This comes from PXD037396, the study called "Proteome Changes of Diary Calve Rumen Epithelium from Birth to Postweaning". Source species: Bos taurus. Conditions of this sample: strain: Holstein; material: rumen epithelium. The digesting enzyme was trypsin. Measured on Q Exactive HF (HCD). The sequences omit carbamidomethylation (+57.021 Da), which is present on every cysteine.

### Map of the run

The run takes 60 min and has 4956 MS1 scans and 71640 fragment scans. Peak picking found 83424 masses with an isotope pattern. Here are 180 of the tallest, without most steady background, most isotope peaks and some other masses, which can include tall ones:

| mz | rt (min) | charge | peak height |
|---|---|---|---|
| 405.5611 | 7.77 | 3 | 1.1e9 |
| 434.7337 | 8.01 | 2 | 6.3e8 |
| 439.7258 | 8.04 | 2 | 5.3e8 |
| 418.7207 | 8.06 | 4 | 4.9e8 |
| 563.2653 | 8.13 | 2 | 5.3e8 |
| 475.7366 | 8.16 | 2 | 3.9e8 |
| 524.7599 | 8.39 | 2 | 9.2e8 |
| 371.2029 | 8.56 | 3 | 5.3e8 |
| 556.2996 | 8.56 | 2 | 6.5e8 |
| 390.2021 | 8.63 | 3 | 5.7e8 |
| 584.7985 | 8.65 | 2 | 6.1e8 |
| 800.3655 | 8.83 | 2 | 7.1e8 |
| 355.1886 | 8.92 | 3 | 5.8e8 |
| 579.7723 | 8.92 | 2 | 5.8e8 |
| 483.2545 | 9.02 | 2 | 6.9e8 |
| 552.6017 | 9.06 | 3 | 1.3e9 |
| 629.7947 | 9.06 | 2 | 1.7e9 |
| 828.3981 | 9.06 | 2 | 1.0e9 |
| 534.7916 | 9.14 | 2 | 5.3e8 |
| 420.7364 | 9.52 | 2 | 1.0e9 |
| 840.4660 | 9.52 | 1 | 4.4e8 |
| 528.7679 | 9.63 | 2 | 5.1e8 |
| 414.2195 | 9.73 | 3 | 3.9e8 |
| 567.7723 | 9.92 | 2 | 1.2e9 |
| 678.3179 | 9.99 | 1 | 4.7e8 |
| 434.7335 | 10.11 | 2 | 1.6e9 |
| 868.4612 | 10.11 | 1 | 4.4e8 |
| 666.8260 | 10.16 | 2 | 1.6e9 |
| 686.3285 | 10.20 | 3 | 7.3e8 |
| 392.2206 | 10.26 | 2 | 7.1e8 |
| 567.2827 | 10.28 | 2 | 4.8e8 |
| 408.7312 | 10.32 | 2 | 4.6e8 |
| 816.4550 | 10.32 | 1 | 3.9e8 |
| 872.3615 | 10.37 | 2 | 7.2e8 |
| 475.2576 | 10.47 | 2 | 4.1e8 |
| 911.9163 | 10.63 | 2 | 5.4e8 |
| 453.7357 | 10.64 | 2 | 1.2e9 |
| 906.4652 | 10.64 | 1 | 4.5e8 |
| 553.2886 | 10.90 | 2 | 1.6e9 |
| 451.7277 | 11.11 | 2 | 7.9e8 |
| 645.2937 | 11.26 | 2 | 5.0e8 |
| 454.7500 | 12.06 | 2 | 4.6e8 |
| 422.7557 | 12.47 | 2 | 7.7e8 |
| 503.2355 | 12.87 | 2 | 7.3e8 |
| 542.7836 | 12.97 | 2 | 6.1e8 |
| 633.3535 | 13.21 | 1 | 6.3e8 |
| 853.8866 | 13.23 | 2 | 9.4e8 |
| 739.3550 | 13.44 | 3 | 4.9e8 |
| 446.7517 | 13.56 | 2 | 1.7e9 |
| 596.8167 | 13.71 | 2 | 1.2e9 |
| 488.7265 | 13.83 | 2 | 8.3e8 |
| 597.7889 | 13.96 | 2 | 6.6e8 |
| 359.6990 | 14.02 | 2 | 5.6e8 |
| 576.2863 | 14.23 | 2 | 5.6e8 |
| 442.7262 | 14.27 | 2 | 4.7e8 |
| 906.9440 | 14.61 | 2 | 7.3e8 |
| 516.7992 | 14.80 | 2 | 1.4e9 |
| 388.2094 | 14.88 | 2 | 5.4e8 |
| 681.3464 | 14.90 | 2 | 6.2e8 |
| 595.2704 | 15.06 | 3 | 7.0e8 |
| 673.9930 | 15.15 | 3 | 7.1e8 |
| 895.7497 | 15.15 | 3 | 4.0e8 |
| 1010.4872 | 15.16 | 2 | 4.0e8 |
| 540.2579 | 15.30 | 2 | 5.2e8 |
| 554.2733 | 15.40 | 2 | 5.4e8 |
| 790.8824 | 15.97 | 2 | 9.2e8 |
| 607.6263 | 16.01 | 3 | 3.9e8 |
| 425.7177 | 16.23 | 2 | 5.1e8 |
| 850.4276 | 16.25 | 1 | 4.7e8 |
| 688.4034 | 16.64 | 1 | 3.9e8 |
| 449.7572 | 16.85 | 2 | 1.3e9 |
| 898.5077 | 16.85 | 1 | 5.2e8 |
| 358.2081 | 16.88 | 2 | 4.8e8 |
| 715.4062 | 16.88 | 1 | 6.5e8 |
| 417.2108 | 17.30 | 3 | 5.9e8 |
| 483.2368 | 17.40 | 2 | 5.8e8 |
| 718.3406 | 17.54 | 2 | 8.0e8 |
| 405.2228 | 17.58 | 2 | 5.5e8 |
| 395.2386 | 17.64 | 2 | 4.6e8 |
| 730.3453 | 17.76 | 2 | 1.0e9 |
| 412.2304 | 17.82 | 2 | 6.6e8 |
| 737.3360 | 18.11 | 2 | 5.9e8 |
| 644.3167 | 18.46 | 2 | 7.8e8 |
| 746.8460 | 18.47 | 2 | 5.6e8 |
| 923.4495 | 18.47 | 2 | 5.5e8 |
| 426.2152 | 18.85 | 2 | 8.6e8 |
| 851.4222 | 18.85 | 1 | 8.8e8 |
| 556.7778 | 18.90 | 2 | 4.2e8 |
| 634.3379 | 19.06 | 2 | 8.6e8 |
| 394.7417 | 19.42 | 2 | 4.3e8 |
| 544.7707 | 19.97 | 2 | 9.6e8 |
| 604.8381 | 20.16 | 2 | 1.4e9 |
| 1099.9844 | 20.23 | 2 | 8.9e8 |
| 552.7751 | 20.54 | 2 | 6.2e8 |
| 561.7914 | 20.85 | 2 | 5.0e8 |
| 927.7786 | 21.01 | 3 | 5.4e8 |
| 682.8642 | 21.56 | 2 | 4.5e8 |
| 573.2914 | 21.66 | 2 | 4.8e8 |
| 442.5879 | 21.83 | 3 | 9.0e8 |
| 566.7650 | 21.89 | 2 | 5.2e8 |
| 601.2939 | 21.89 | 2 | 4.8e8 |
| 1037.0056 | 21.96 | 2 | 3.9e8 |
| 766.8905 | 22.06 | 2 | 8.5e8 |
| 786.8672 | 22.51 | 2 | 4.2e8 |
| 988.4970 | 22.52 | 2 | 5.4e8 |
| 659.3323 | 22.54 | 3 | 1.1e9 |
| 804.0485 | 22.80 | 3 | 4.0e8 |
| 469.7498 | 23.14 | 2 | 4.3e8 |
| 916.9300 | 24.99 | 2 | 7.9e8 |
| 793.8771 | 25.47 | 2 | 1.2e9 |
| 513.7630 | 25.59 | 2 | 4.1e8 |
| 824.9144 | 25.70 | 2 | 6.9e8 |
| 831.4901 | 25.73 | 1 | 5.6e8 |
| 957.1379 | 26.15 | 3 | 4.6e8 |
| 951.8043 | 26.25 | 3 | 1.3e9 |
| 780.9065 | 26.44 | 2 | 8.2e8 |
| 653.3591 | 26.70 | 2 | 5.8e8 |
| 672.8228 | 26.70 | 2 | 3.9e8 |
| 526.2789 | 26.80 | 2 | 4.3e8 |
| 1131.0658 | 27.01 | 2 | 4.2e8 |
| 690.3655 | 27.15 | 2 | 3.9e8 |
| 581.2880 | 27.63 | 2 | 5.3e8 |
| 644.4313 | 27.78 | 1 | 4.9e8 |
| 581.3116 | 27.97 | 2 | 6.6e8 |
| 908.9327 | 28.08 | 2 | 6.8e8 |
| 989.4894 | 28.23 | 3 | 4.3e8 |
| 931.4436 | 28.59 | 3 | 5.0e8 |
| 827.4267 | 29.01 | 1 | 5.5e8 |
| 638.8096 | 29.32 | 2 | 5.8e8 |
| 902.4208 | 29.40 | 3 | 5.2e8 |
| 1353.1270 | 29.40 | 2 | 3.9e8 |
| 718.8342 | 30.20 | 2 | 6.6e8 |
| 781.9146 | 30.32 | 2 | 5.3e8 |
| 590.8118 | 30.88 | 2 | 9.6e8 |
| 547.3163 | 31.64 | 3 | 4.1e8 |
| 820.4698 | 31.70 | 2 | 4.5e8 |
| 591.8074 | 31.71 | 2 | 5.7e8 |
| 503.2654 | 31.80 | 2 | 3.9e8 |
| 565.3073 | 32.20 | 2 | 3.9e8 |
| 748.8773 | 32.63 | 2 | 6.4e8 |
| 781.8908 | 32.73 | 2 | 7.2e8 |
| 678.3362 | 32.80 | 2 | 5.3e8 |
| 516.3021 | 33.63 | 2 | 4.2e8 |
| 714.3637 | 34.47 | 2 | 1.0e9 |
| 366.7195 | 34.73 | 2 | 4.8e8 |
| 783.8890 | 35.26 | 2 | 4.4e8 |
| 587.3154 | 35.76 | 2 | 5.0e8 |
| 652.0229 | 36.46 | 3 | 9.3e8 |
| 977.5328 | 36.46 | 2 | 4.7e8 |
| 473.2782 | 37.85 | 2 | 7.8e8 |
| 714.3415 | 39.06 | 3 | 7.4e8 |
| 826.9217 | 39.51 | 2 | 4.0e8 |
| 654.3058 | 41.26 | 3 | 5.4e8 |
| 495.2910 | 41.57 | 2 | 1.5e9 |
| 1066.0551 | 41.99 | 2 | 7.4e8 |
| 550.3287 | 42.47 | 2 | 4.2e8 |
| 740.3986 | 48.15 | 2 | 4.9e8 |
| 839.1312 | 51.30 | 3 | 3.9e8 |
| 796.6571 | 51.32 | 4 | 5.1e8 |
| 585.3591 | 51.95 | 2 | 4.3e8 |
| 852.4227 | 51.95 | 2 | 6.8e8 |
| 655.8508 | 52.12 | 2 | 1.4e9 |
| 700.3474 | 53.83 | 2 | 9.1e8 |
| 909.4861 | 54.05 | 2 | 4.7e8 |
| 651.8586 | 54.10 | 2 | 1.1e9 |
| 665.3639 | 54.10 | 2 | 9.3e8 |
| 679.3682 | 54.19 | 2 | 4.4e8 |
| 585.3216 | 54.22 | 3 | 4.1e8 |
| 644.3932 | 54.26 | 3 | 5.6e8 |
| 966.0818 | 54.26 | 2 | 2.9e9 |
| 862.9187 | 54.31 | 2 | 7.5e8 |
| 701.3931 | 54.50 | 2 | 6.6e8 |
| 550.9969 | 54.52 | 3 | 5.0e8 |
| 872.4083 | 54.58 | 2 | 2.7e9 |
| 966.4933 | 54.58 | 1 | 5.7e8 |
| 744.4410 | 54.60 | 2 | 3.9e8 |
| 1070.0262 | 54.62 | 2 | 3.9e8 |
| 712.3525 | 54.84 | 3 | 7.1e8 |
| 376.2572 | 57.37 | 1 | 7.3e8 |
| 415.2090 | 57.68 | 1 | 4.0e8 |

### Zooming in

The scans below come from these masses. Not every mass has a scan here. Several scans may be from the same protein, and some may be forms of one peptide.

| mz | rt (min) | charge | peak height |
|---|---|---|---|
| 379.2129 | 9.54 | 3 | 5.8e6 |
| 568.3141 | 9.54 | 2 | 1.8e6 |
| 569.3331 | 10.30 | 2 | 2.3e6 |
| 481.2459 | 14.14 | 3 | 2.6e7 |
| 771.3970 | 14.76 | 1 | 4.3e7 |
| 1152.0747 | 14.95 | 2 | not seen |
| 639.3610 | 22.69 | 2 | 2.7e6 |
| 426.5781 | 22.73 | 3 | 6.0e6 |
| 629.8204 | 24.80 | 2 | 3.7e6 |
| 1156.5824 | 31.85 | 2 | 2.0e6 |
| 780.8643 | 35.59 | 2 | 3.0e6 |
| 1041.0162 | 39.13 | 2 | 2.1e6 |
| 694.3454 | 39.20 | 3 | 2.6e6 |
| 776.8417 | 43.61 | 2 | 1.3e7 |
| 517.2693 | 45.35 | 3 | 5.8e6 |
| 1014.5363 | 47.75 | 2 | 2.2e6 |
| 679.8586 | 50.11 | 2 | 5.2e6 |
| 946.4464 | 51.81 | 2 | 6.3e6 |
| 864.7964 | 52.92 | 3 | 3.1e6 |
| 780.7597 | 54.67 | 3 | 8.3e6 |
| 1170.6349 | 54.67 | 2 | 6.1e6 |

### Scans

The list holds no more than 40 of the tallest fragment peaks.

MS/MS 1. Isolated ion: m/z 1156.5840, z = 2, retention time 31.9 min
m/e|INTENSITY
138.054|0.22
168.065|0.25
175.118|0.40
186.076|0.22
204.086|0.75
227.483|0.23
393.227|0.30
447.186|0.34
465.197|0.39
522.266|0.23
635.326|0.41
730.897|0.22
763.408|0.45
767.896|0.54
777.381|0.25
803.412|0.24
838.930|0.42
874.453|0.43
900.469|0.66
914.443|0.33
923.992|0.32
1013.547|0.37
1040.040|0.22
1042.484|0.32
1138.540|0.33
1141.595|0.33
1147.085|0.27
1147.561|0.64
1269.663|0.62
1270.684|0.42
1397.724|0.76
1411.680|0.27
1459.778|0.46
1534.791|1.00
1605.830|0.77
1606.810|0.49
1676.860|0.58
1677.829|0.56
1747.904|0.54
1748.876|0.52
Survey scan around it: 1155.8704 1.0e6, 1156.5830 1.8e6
Annotation: y1 (175.118) | y3 (393.227) | b4-H2O (447.186) | b4 (465.197) | y4 (522.266) | y10++ (635.326) | y6 (763.408) | y12++ (767.896) | b8 (777.381) | y13++ (803.412) | y14++ (838.930) | y15++ (874.453) | y7 (900.469) | b9 (914.443) | y16++ (923.992) | y8 (1013.547) | b10 (1042.484) | y9 (1141.595) | precursor-H2O++ (1147.085) | precursor-NH3++ (1147.561) | y10 (1269.663) | y11 (1397.724) | b13 (1411.680) | y12 (1534.791) | y13 (1605.830) | y14 (1676.860) | y15 (1747.904)
Candidate: AYTEVAAAHQQQLHQLEFAR isolated at M+1, 99%
Source protein: Envoplakin (EVPL, E1B9N6)

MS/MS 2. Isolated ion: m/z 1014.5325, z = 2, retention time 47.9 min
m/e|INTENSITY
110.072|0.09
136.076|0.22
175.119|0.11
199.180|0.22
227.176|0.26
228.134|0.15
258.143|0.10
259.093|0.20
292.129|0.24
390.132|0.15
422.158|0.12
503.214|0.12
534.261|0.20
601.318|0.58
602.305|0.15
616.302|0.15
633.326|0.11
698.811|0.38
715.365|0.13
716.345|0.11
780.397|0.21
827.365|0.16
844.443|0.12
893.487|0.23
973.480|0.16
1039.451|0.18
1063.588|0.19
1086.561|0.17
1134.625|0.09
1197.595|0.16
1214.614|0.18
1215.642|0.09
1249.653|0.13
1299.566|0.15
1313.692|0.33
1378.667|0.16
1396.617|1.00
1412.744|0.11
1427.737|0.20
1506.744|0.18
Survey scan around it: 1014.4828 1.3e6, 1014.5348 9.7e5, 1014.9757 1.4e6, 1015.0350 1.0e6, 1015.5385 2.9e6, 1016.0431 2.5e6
Annotation: a2 (199.180) | b2 (227.176) | y2-H2O (258.143) | internal-MEE (390.132) | internal-IMEE (503.214) | y5 (601.318) | b5 (616.302) | b6 (715.365) | y6 (716.345) | y7 (844.443) | y8 (973.480) | y9 (1086.561) | y10-NH3 (1197.595) | y10 (1214.614) | y11 (1313.692) | y12 (1412.744) | b12 (1427.737)
Candidate: IIMEEVVQLEKDPDLEK, 99%
Source protein: Envoplakin (EVPL, E1B9N6)
Another precursor seems to contribute: EEYVQEDAGIIFVGSTNR, 2+, precursor 1013.99. Ions: y1 (175.119) | b2 (259.093) | b3 (422.158) | y5 (534.261) | y6 (633.326) | y7 (780.397) | y8 (893.487) | y10 (1063.588) | y11 (1134.625) | y12 (1249.653) | y14 (1506.744)

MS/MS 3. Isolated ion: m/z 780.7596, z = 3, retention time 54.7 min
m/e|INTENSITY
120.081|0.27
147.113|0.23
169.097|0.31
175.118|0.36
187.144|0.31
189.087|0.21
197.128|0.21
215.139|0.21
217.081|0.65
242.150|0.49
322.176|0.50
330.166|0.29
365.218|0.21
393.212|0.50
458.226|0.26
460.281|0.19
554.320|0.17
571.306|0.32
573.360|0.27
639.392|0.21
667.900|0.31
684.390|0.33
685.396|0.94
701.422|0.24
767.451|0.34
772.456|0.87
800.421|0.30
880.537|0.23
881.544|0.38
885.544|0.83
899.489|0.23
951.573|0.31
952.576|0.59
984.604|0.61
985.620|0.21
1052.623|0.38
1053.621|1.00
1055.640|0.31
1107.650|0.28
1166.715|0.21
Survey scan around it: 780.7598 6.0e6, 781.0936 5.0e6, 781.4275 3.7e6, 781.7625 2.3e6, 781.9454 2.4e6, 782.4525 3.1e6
Annotation: y1 (147.113) | a2 (189.087) | b2 (217.081) | b3 (330.166) | b4 (458.226) | y4 (460.281) | b5 (571.306) | y5 (573.360) | b6 (684.390) | y6 (701.422) | y7 (772.456) | y8 (885.544) | y9 (984.604) | y10 (1055.640)
Candidate: SELQLLQEENTAVLAQLEALK, 99%
Source protein: Envoplakin (EVPL, E1B9N6)

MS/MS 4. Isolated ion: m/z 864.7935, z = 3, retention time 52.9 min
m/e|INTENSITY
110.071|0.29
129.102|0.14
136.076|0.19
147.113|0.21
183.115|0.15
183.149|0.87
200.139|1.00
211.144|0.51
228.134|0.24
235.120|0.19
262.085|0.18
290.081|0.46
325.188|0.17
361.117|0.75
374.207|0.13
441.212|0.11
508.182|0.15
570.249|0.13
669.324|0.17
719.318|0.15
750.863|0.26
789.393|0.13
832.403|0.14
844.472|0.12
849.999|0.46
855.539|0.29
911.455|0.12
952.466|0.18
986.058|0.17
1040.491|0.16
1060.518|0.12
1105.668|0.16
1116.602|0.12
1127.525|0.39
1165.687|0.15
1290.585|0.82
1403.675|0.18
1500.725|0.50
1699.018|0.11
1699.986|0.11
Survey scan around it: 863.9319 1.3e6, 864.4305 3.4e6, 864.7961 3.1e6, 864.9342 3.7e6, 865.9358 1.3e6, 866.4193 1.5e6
Annotation: immonium H (110.071) | y1-H2O (129.102) | y1 (147.113) | a2 (262.085) | b2 (290.081) | b3 (361.117) | b4 (508.182) | y17++ (849.999) | y8 (855.539) | y20++ (986.058) | y10 (1105.668)
Candidate: CEAFLSGQPSGPAALHLPVVLNSVK isolated at M+1, 90%
Source protein: Envoplakin (EVPL, E1B9N6)

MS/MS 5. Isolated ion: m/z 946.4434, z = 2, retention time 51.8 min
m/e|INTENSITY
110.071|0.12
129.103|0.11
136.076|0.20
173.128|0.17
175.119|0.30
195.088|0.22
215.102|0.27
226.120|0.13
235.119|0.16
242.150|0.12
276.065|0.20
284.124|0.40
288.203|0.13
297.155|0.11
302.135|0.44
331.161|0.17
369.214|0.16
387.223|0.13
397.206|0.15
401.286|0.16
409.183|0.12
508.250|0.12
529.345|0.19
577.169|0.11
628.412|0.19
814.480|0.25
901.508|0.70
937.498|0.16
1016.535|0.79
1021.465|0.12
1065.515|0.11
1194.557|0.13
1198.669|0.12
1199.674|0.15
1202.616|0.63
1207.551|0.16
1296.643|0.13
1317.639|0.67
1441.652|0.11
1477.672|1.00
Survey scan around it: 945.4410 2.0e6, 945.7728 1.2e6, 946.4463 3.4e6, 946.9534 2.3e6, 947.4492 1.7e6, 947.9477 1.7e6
Annotation: y1 (175.119) | b2 (215.102) | internal-QL (242.150) | internal-CD (276.065) | b3-H2O (284.124) | y2 (288.203) | b3 (302.135) | b4-H2O (397.206) | y3 (401.286) | y4 (529.345) | internal-CDWD (577.169) | y5 (628.412) | y7 (814.480) | y8 (901.508) | y9 (1016.535) | y10 (1202.616) | y11 (1317.639) | y12 (1477.672)
Candidate: VDSICDWDSGEVQLLR, 99%
Source protein: Envoplakin (EVPL, E1B9N6)

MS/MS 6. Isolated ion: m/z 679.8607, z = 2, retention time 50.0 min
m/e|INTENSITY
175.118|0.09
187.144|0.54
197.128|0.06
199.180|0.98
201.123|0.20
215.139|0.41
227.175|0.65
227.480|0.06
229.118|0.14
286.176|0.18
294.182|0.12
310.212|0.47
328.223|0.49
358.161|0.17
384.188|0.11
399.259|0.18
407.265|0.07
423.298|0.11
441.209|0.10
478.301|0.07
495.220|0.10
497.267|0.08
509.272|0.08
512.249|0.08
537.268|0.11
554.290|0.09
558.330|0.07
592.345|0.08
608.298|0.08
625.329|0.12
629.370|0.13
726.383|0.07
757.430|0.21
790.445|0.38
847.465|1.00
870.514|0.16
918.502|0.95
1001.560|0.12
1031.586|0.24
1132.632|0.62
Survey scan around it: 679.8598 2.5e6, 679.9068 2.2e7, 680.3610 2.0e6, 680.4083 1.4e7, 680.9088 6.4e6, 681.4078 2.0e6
Annotation: y1 (175.118) | a2 (201.123) | b2 (229.118) | b3 (358.161) | y5 (558.330) | y6 (629.370) | y7 (757.430) | y8 (870.514) | y9 (1001.560)
Candidate: DLEMLQAAQALR, 90%
Source protein: Envoplakin (EVPL, E1B9N6)
Another precursor seems to contribute: IITLAGPTNAIFK, 2+, precursor 679.91. Ions: b2 (227.175) | y2 (294.182) | b3 (328.223) | y3 (407.265) | y4 (478.301) | y5 (592.345) | y7 (790.445) | y8 (847.465) | y9 (918.502) | y10 (1031.586) | y11 (1132.632)

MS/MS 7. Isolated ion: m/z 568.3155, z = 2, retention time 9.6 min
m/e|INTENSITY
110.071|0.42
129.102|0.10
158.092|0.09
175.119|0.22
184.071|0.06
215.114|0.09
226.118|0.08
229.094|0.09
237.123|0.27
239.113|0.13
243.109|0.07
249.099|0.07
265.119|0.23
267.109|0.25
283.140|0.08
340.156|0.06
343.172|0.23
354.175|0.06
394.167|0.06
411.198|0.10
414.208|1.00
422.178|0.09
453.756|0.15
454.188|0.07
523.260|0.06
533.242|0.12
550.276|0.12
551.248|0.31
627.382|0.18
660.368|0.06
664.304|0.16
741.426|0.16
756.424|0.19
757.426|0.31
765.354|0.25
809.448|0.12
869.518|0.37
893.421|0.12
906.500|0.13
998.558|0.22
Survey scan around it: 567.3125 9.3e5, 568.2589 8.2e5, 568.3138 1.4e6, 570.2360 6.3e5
Annotation: immonium H (110.071) | y1-NH3 (158.092) | y1 (175.119) | a2 (239.113) | b2-H2O (249.099) | b2 (267.109) | y5 (627.382) | y6 (741.426) | y7 (869.518) | y8 (998.558)
Candidate: HEKNPELLR, 99%
Source protein: Envoplakin (EVPL, E1B9N6)

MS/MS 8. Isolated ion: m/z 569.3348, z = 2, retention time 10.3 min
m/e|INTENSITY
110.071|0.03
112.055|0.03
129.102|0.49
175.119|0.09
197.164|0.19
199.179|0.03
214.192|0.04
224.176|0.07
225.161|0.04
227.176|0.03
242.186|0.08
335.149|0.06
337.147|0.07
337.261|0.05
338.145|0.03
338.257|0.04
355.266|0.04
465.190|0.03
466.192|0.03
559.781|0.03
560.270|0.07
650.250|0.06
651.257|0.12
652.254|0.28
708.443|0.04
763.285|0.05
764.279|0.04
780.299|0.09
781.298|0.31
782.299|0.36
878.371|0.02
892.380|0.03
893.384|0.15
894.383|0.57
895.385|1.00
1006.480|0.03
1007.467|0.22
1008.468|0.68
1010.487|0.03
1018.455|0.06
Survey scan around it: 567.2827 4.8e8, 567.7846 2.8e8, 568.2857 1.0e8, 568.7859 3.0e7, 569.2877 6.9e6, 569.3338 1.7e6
Annotation: immonium H (110.071) | y1-H2O (129.102) | y6 (708.443)
Candidate: KATEPHLLTK, 60%
Source protein: Envoplakin (EVPL, E1B9N6), if the peptide is right

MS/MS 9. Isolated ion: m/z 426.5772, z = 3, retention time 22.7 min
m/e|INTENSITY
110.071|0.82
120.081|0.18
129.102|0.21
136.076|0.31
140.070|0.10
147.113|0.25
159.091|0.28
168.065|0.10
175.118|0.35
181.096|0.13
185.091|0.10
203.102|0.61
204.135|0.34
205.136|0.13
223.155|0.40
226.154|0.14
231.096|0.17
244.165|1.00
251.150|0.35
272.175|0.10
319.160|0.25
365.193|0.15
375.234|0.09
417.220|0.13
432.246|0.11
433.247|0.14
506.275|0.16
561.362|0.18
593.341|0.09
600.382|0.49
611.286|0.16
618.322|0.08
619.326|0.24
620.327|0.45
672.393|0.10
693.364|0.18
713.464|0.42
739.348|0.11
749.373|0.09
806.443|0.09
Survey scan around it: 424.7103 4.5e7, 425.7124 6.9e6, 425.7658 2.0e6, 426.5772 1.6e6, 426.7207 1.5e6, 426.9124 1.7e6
Annotation: immonium H (110.071) | y1-H2O (129.102) | y1 (147.113) | y2-H2O (226.154) | y2 (244.165) | b3 (365.193) | b6-NH3 (619.326) | b7 (693.364) | b8 (806.443)
Candidate: VQHLTGGLIDPK, 90%
Source protein: Envoplakin (EVPL, E1B9N6)

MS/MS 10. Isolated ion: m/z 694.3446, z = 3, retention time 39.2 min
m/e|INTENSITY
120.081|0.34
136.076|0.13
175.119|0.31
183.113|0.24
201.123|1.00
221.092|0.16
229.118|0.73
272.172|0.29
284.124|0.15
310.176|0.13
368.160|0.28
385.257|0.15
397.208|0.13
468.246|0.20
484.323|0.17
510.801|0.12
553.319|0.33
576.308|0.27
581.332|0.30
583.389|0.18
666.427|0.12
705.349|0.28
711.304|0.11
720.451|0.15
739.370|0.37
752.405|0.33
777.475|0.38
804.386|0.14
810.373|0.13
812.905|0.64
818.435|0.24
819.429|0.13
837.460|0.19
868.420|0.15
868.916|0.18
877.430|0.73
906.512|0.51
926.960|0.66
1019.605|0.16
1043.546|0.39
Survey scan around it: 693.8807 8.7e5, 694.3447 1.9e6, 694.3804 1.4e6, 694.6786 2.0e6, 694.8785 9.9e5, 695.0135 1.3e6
Annotation: immonium F (120.081) | immonium Y (136.076) | y1 (175.119) | a2 (201.123) | b2 (229.118) | b3-H2O (310.176) | internal-PQLE (468.246) | y5 (576.308) | y6 (705.349) | y12++ (739.370) | y13-NH3++ (804.386) | y13++ (812.905) | y7 (818.435) | y14-H2O++ (868.420) | y14-NH3++ (868.916) | y14++ (877.430) | y15++ (926.960) | y9 (1043.546)
Candidate: EVVEFYRDPQLESNLSR, 99%
Source protein: Envoplakin (EVPL, E1B9N6)

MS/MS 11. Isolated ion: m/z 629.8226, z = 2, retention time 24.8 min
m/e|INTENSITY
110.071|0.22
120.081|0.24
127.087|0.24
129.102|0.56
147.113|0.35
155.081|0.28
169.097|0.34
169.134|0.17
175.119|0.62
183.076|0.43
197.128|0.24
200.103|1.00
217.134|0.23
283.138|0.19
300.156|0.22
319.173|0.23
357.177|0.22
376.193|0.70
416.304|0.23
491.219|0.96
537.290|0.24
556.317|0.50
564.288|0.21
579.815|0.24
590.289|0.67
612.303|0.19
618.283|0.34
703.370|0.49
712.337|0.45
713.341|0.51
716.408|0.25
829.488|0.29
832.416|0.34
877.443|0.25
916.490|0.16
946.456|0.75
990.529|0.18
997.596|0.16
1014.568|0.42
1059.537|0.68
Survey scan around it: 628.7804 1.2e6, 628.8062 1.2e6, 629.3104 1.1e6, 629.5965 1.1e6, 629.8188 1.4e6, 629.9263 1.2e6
Annotation: y1 (175.119) | b2-NH3 (183.076) | b2 (200.103) | y3 (319.173) | internal-LNE (357.177) | y4 (376.193) | y5 (491.219) | y6 (590.289) | y7 (703.370) | y8 (832.416) | y9 (946.456) | y10 (1059.537)
Candidate: AQLNELVN[+0.9840]GSGR, 99%
Source protein: Envoplakin (EVPL, E1B9N6)

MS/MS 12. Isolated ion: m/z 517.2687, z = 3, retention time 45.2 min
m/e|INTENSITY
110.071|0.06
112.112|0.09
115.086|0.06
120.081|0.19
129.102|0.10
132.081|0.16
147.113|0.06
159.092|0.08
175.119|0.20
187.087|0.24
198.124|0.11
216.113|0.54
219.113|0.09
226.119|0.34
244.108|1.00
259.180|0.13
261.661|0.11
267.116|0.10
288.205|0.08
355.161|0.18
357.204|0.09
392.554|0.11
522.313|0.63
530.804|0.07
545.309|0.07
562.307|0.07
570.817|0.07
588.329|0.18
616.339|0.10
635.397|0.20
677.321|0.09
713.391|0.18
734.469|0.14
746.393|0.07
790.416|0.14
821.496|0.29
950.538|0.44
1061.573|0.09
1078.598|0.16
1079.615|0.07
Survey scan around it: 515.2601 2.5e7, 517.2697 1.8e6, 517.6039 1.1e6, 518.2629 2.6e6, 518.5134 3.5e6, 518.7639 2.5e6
Annotation: immonium H (110.071) | immonium W (159.092) | y1 (175.119) | internal-PQ-CO (198.124) | a2 (216.113) | internal-PQ (226.119) | b2 (244.108) | y4++ (261.661) | y2 (288.205) | internal-PQE (355.161) | y10+++ (392.554) | y4 (522.313) | y9-H2O++ (530.804) | y10++ (588.329) | y5 (635.397) | y6 (734.469) | y7 (821.496) | y8 (950.538) | y9-NH3 (1061.573) | y9 (1078.598)
Candidate: GWMPQESVLPHLR, 99%
Source protein: Envoplakin (EVPL, E1B9N6)

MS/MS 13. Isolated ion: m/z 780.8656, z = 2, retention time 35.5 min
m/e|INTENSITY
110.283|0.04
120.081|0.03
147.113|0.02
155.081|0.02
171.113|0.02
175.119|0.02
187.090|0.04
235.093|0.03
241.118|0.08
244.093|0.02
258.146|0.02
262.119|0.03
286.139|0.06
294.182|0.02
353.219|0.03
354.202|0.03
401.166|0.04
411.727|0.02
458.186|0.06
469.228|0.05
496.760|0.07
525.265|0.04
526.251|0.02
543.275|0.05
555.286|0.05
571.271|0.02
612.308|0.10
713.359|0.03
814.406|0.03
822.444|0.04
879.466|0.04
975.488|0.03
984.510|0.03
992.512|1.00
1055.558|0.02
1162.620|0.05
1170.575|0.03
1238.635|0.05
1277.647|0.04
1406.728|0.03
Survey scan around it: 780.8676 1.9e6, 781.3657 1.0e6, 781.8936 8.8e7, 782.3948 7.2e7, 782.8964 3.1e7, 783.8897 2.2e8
Annotation: immonium F (120.081) | y1 (147.113) | a2 (235.093) | y2 (294.182) | y5 (713.359) | y6 (814.406) | y8 (984.510) | y9 (1055.558) | y10 (1170.575)
Candidate: MMQDAGLTYQQFK, 90%
Source protein: Envoplakin (EVPL, E1B9N6)

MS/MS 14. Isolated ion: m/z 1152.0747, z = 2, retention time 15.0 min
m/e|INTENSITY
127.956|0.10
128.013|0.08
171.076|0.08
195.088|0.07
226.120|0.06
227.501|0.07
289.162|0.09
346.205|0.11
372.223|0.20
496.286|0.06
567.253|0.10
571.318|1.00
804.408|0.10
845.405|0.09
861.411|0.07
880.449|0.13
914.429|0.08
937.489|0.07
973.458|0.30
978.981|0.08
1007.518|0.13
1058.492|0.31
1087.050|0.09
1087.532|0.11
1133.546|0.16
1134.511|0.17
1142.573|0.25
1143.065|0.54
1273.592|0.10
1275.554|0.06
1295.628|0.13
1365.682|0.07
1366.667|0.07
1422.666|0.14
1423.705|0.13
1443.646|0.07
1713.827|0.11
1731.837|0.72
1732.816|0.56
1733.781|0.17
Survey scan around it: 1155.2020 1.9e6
Annotation: internal-PQ (226.120) | y3 (346.205) | b4 (496.286) | y5 (571.318) | y8 (880.449) | y9 (937.489) | y19-NH3++ (973.458) | b19++ (978.981) | b9 (1007.518) | y21++ (1087.050) | b10-NH3 (1087.532) | precursor-H2O++ (1142.573) | precursor-NH3++ (1143.065) | y13 (1295.628) | b13 (1365.682) | y14 (1366.667) | b17-H2O (1713.827) | b17 (1731.837)
Candidate: EPLRPSQQAPSSSGPPDPQAQK isolated at M+1, 90%
Source protein: Envoplakin (EVPL, E1B9N6)

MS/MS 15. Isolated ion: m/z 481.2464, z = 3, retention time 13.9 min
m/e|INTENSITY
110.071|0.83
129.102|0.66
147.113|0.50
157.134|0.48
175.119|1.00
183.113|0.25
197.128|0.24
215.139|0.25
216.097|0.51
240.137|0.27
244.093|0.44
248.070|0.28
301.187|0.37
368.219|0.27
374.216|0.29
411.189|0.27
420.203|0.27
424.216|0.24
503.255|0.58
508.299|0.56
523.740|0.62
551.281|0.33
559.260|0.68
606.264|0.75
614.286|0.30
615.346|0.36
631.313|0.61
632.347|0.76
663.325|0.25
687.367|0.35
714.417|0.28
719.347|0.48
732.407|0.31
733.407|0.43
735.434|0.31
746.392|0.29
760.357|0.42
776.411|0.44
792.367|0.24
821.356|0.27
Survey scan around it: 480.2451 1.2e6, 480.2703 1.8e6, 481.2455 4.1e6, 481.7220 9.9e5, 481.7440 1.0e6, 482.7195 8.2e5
Annotation: y1 (175.119) | b2-H2O (240.137) | y3 (374.216) | y4 (503.255) | b5-H2O (551.281) | y5-NH3 (614.286) | y5 (631.313) | y6 (760.357)
Candidate: EKDPVLEQEAQR, 90%
Source protein: Envoplakin (EVPL, E1B9N6)

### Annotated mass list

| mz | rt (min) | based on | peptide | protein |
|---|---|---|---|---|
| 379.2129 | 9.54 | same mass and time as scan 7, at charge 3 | HEKNPELLR | EVPL |
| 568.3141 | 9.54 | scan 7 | HEKNPELLR | EVPL |
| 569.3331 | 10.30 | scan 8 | KATEPHLLTK (uncertain) | EVPL, if the peptide is right |
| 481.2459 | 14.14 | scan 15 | EKDPVLEQEAQR | EVPL |
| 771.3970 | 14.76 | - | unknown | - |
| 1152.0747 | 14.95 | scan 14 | EPLRPSQQAPSSSGPPDPQAQK isolated at M+1 | EVPL |
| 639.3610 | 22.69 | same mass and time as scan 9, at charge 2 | VQHLTGGLIDPK | EVPL |
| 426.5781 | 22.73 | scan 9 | VQHLTGGLIDPK | EVPL |
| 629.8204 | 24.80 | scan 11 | AQLNELVN[+0.9840]GSGR | EVPL |
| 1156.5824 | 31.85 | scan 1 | AYTEVAAAHQQQLHQLEFAR isolated at M+1 | EVPL |
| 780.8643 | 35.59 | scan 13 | MMQDAGLTYQQFK | EVPL |
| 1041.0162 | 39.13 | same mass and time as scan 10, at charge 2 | EVVEFYRDPQLESNLSR | EVPL |
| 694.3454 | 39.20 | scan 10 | EVVEFYRDPQLESNLSR | EVPL |
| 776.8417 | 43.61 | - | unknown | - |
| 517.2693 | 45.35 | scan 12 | GWMPQESVLPHLR | EVPL |
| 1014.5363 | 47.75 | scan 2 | IIMEEVVQLEKDPDLEK | EVPL |
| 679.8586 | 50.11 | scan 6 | DLEMLQAAQALR | EVPL |
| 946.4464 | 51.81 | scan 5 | VDSICDWDSGEVQLLR | EVPL |
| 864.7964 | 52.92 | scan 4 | CEAFLSGQPSGPAALHLPVVLNSVK isolated at M+1 | EVPL |
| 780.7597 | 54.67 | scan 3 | SELQLLQEENTAVLAQLEALK | EVPL |
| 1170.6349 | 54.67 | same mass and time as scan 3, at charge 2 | SELQLLQEENTAVLAQLEALK | EVPL |

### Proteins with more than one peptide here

- Scans 1, 2, 3, 4, 5, 6, 7, 9, 10, 11, 12, 13, 14 and 15: 14 peptides of Envoplakin (EVPL, E1B9N6). These scans cover residues 418-433, 499-520, 584-608, 738-750, 857-876, 952-968, 1031-1051, 1079-1090, 1254-1262, 1269-1280, 1315-1326, 1444-1460 and 1908-1932 of its 2017 residues. Scan 8 may belong here too.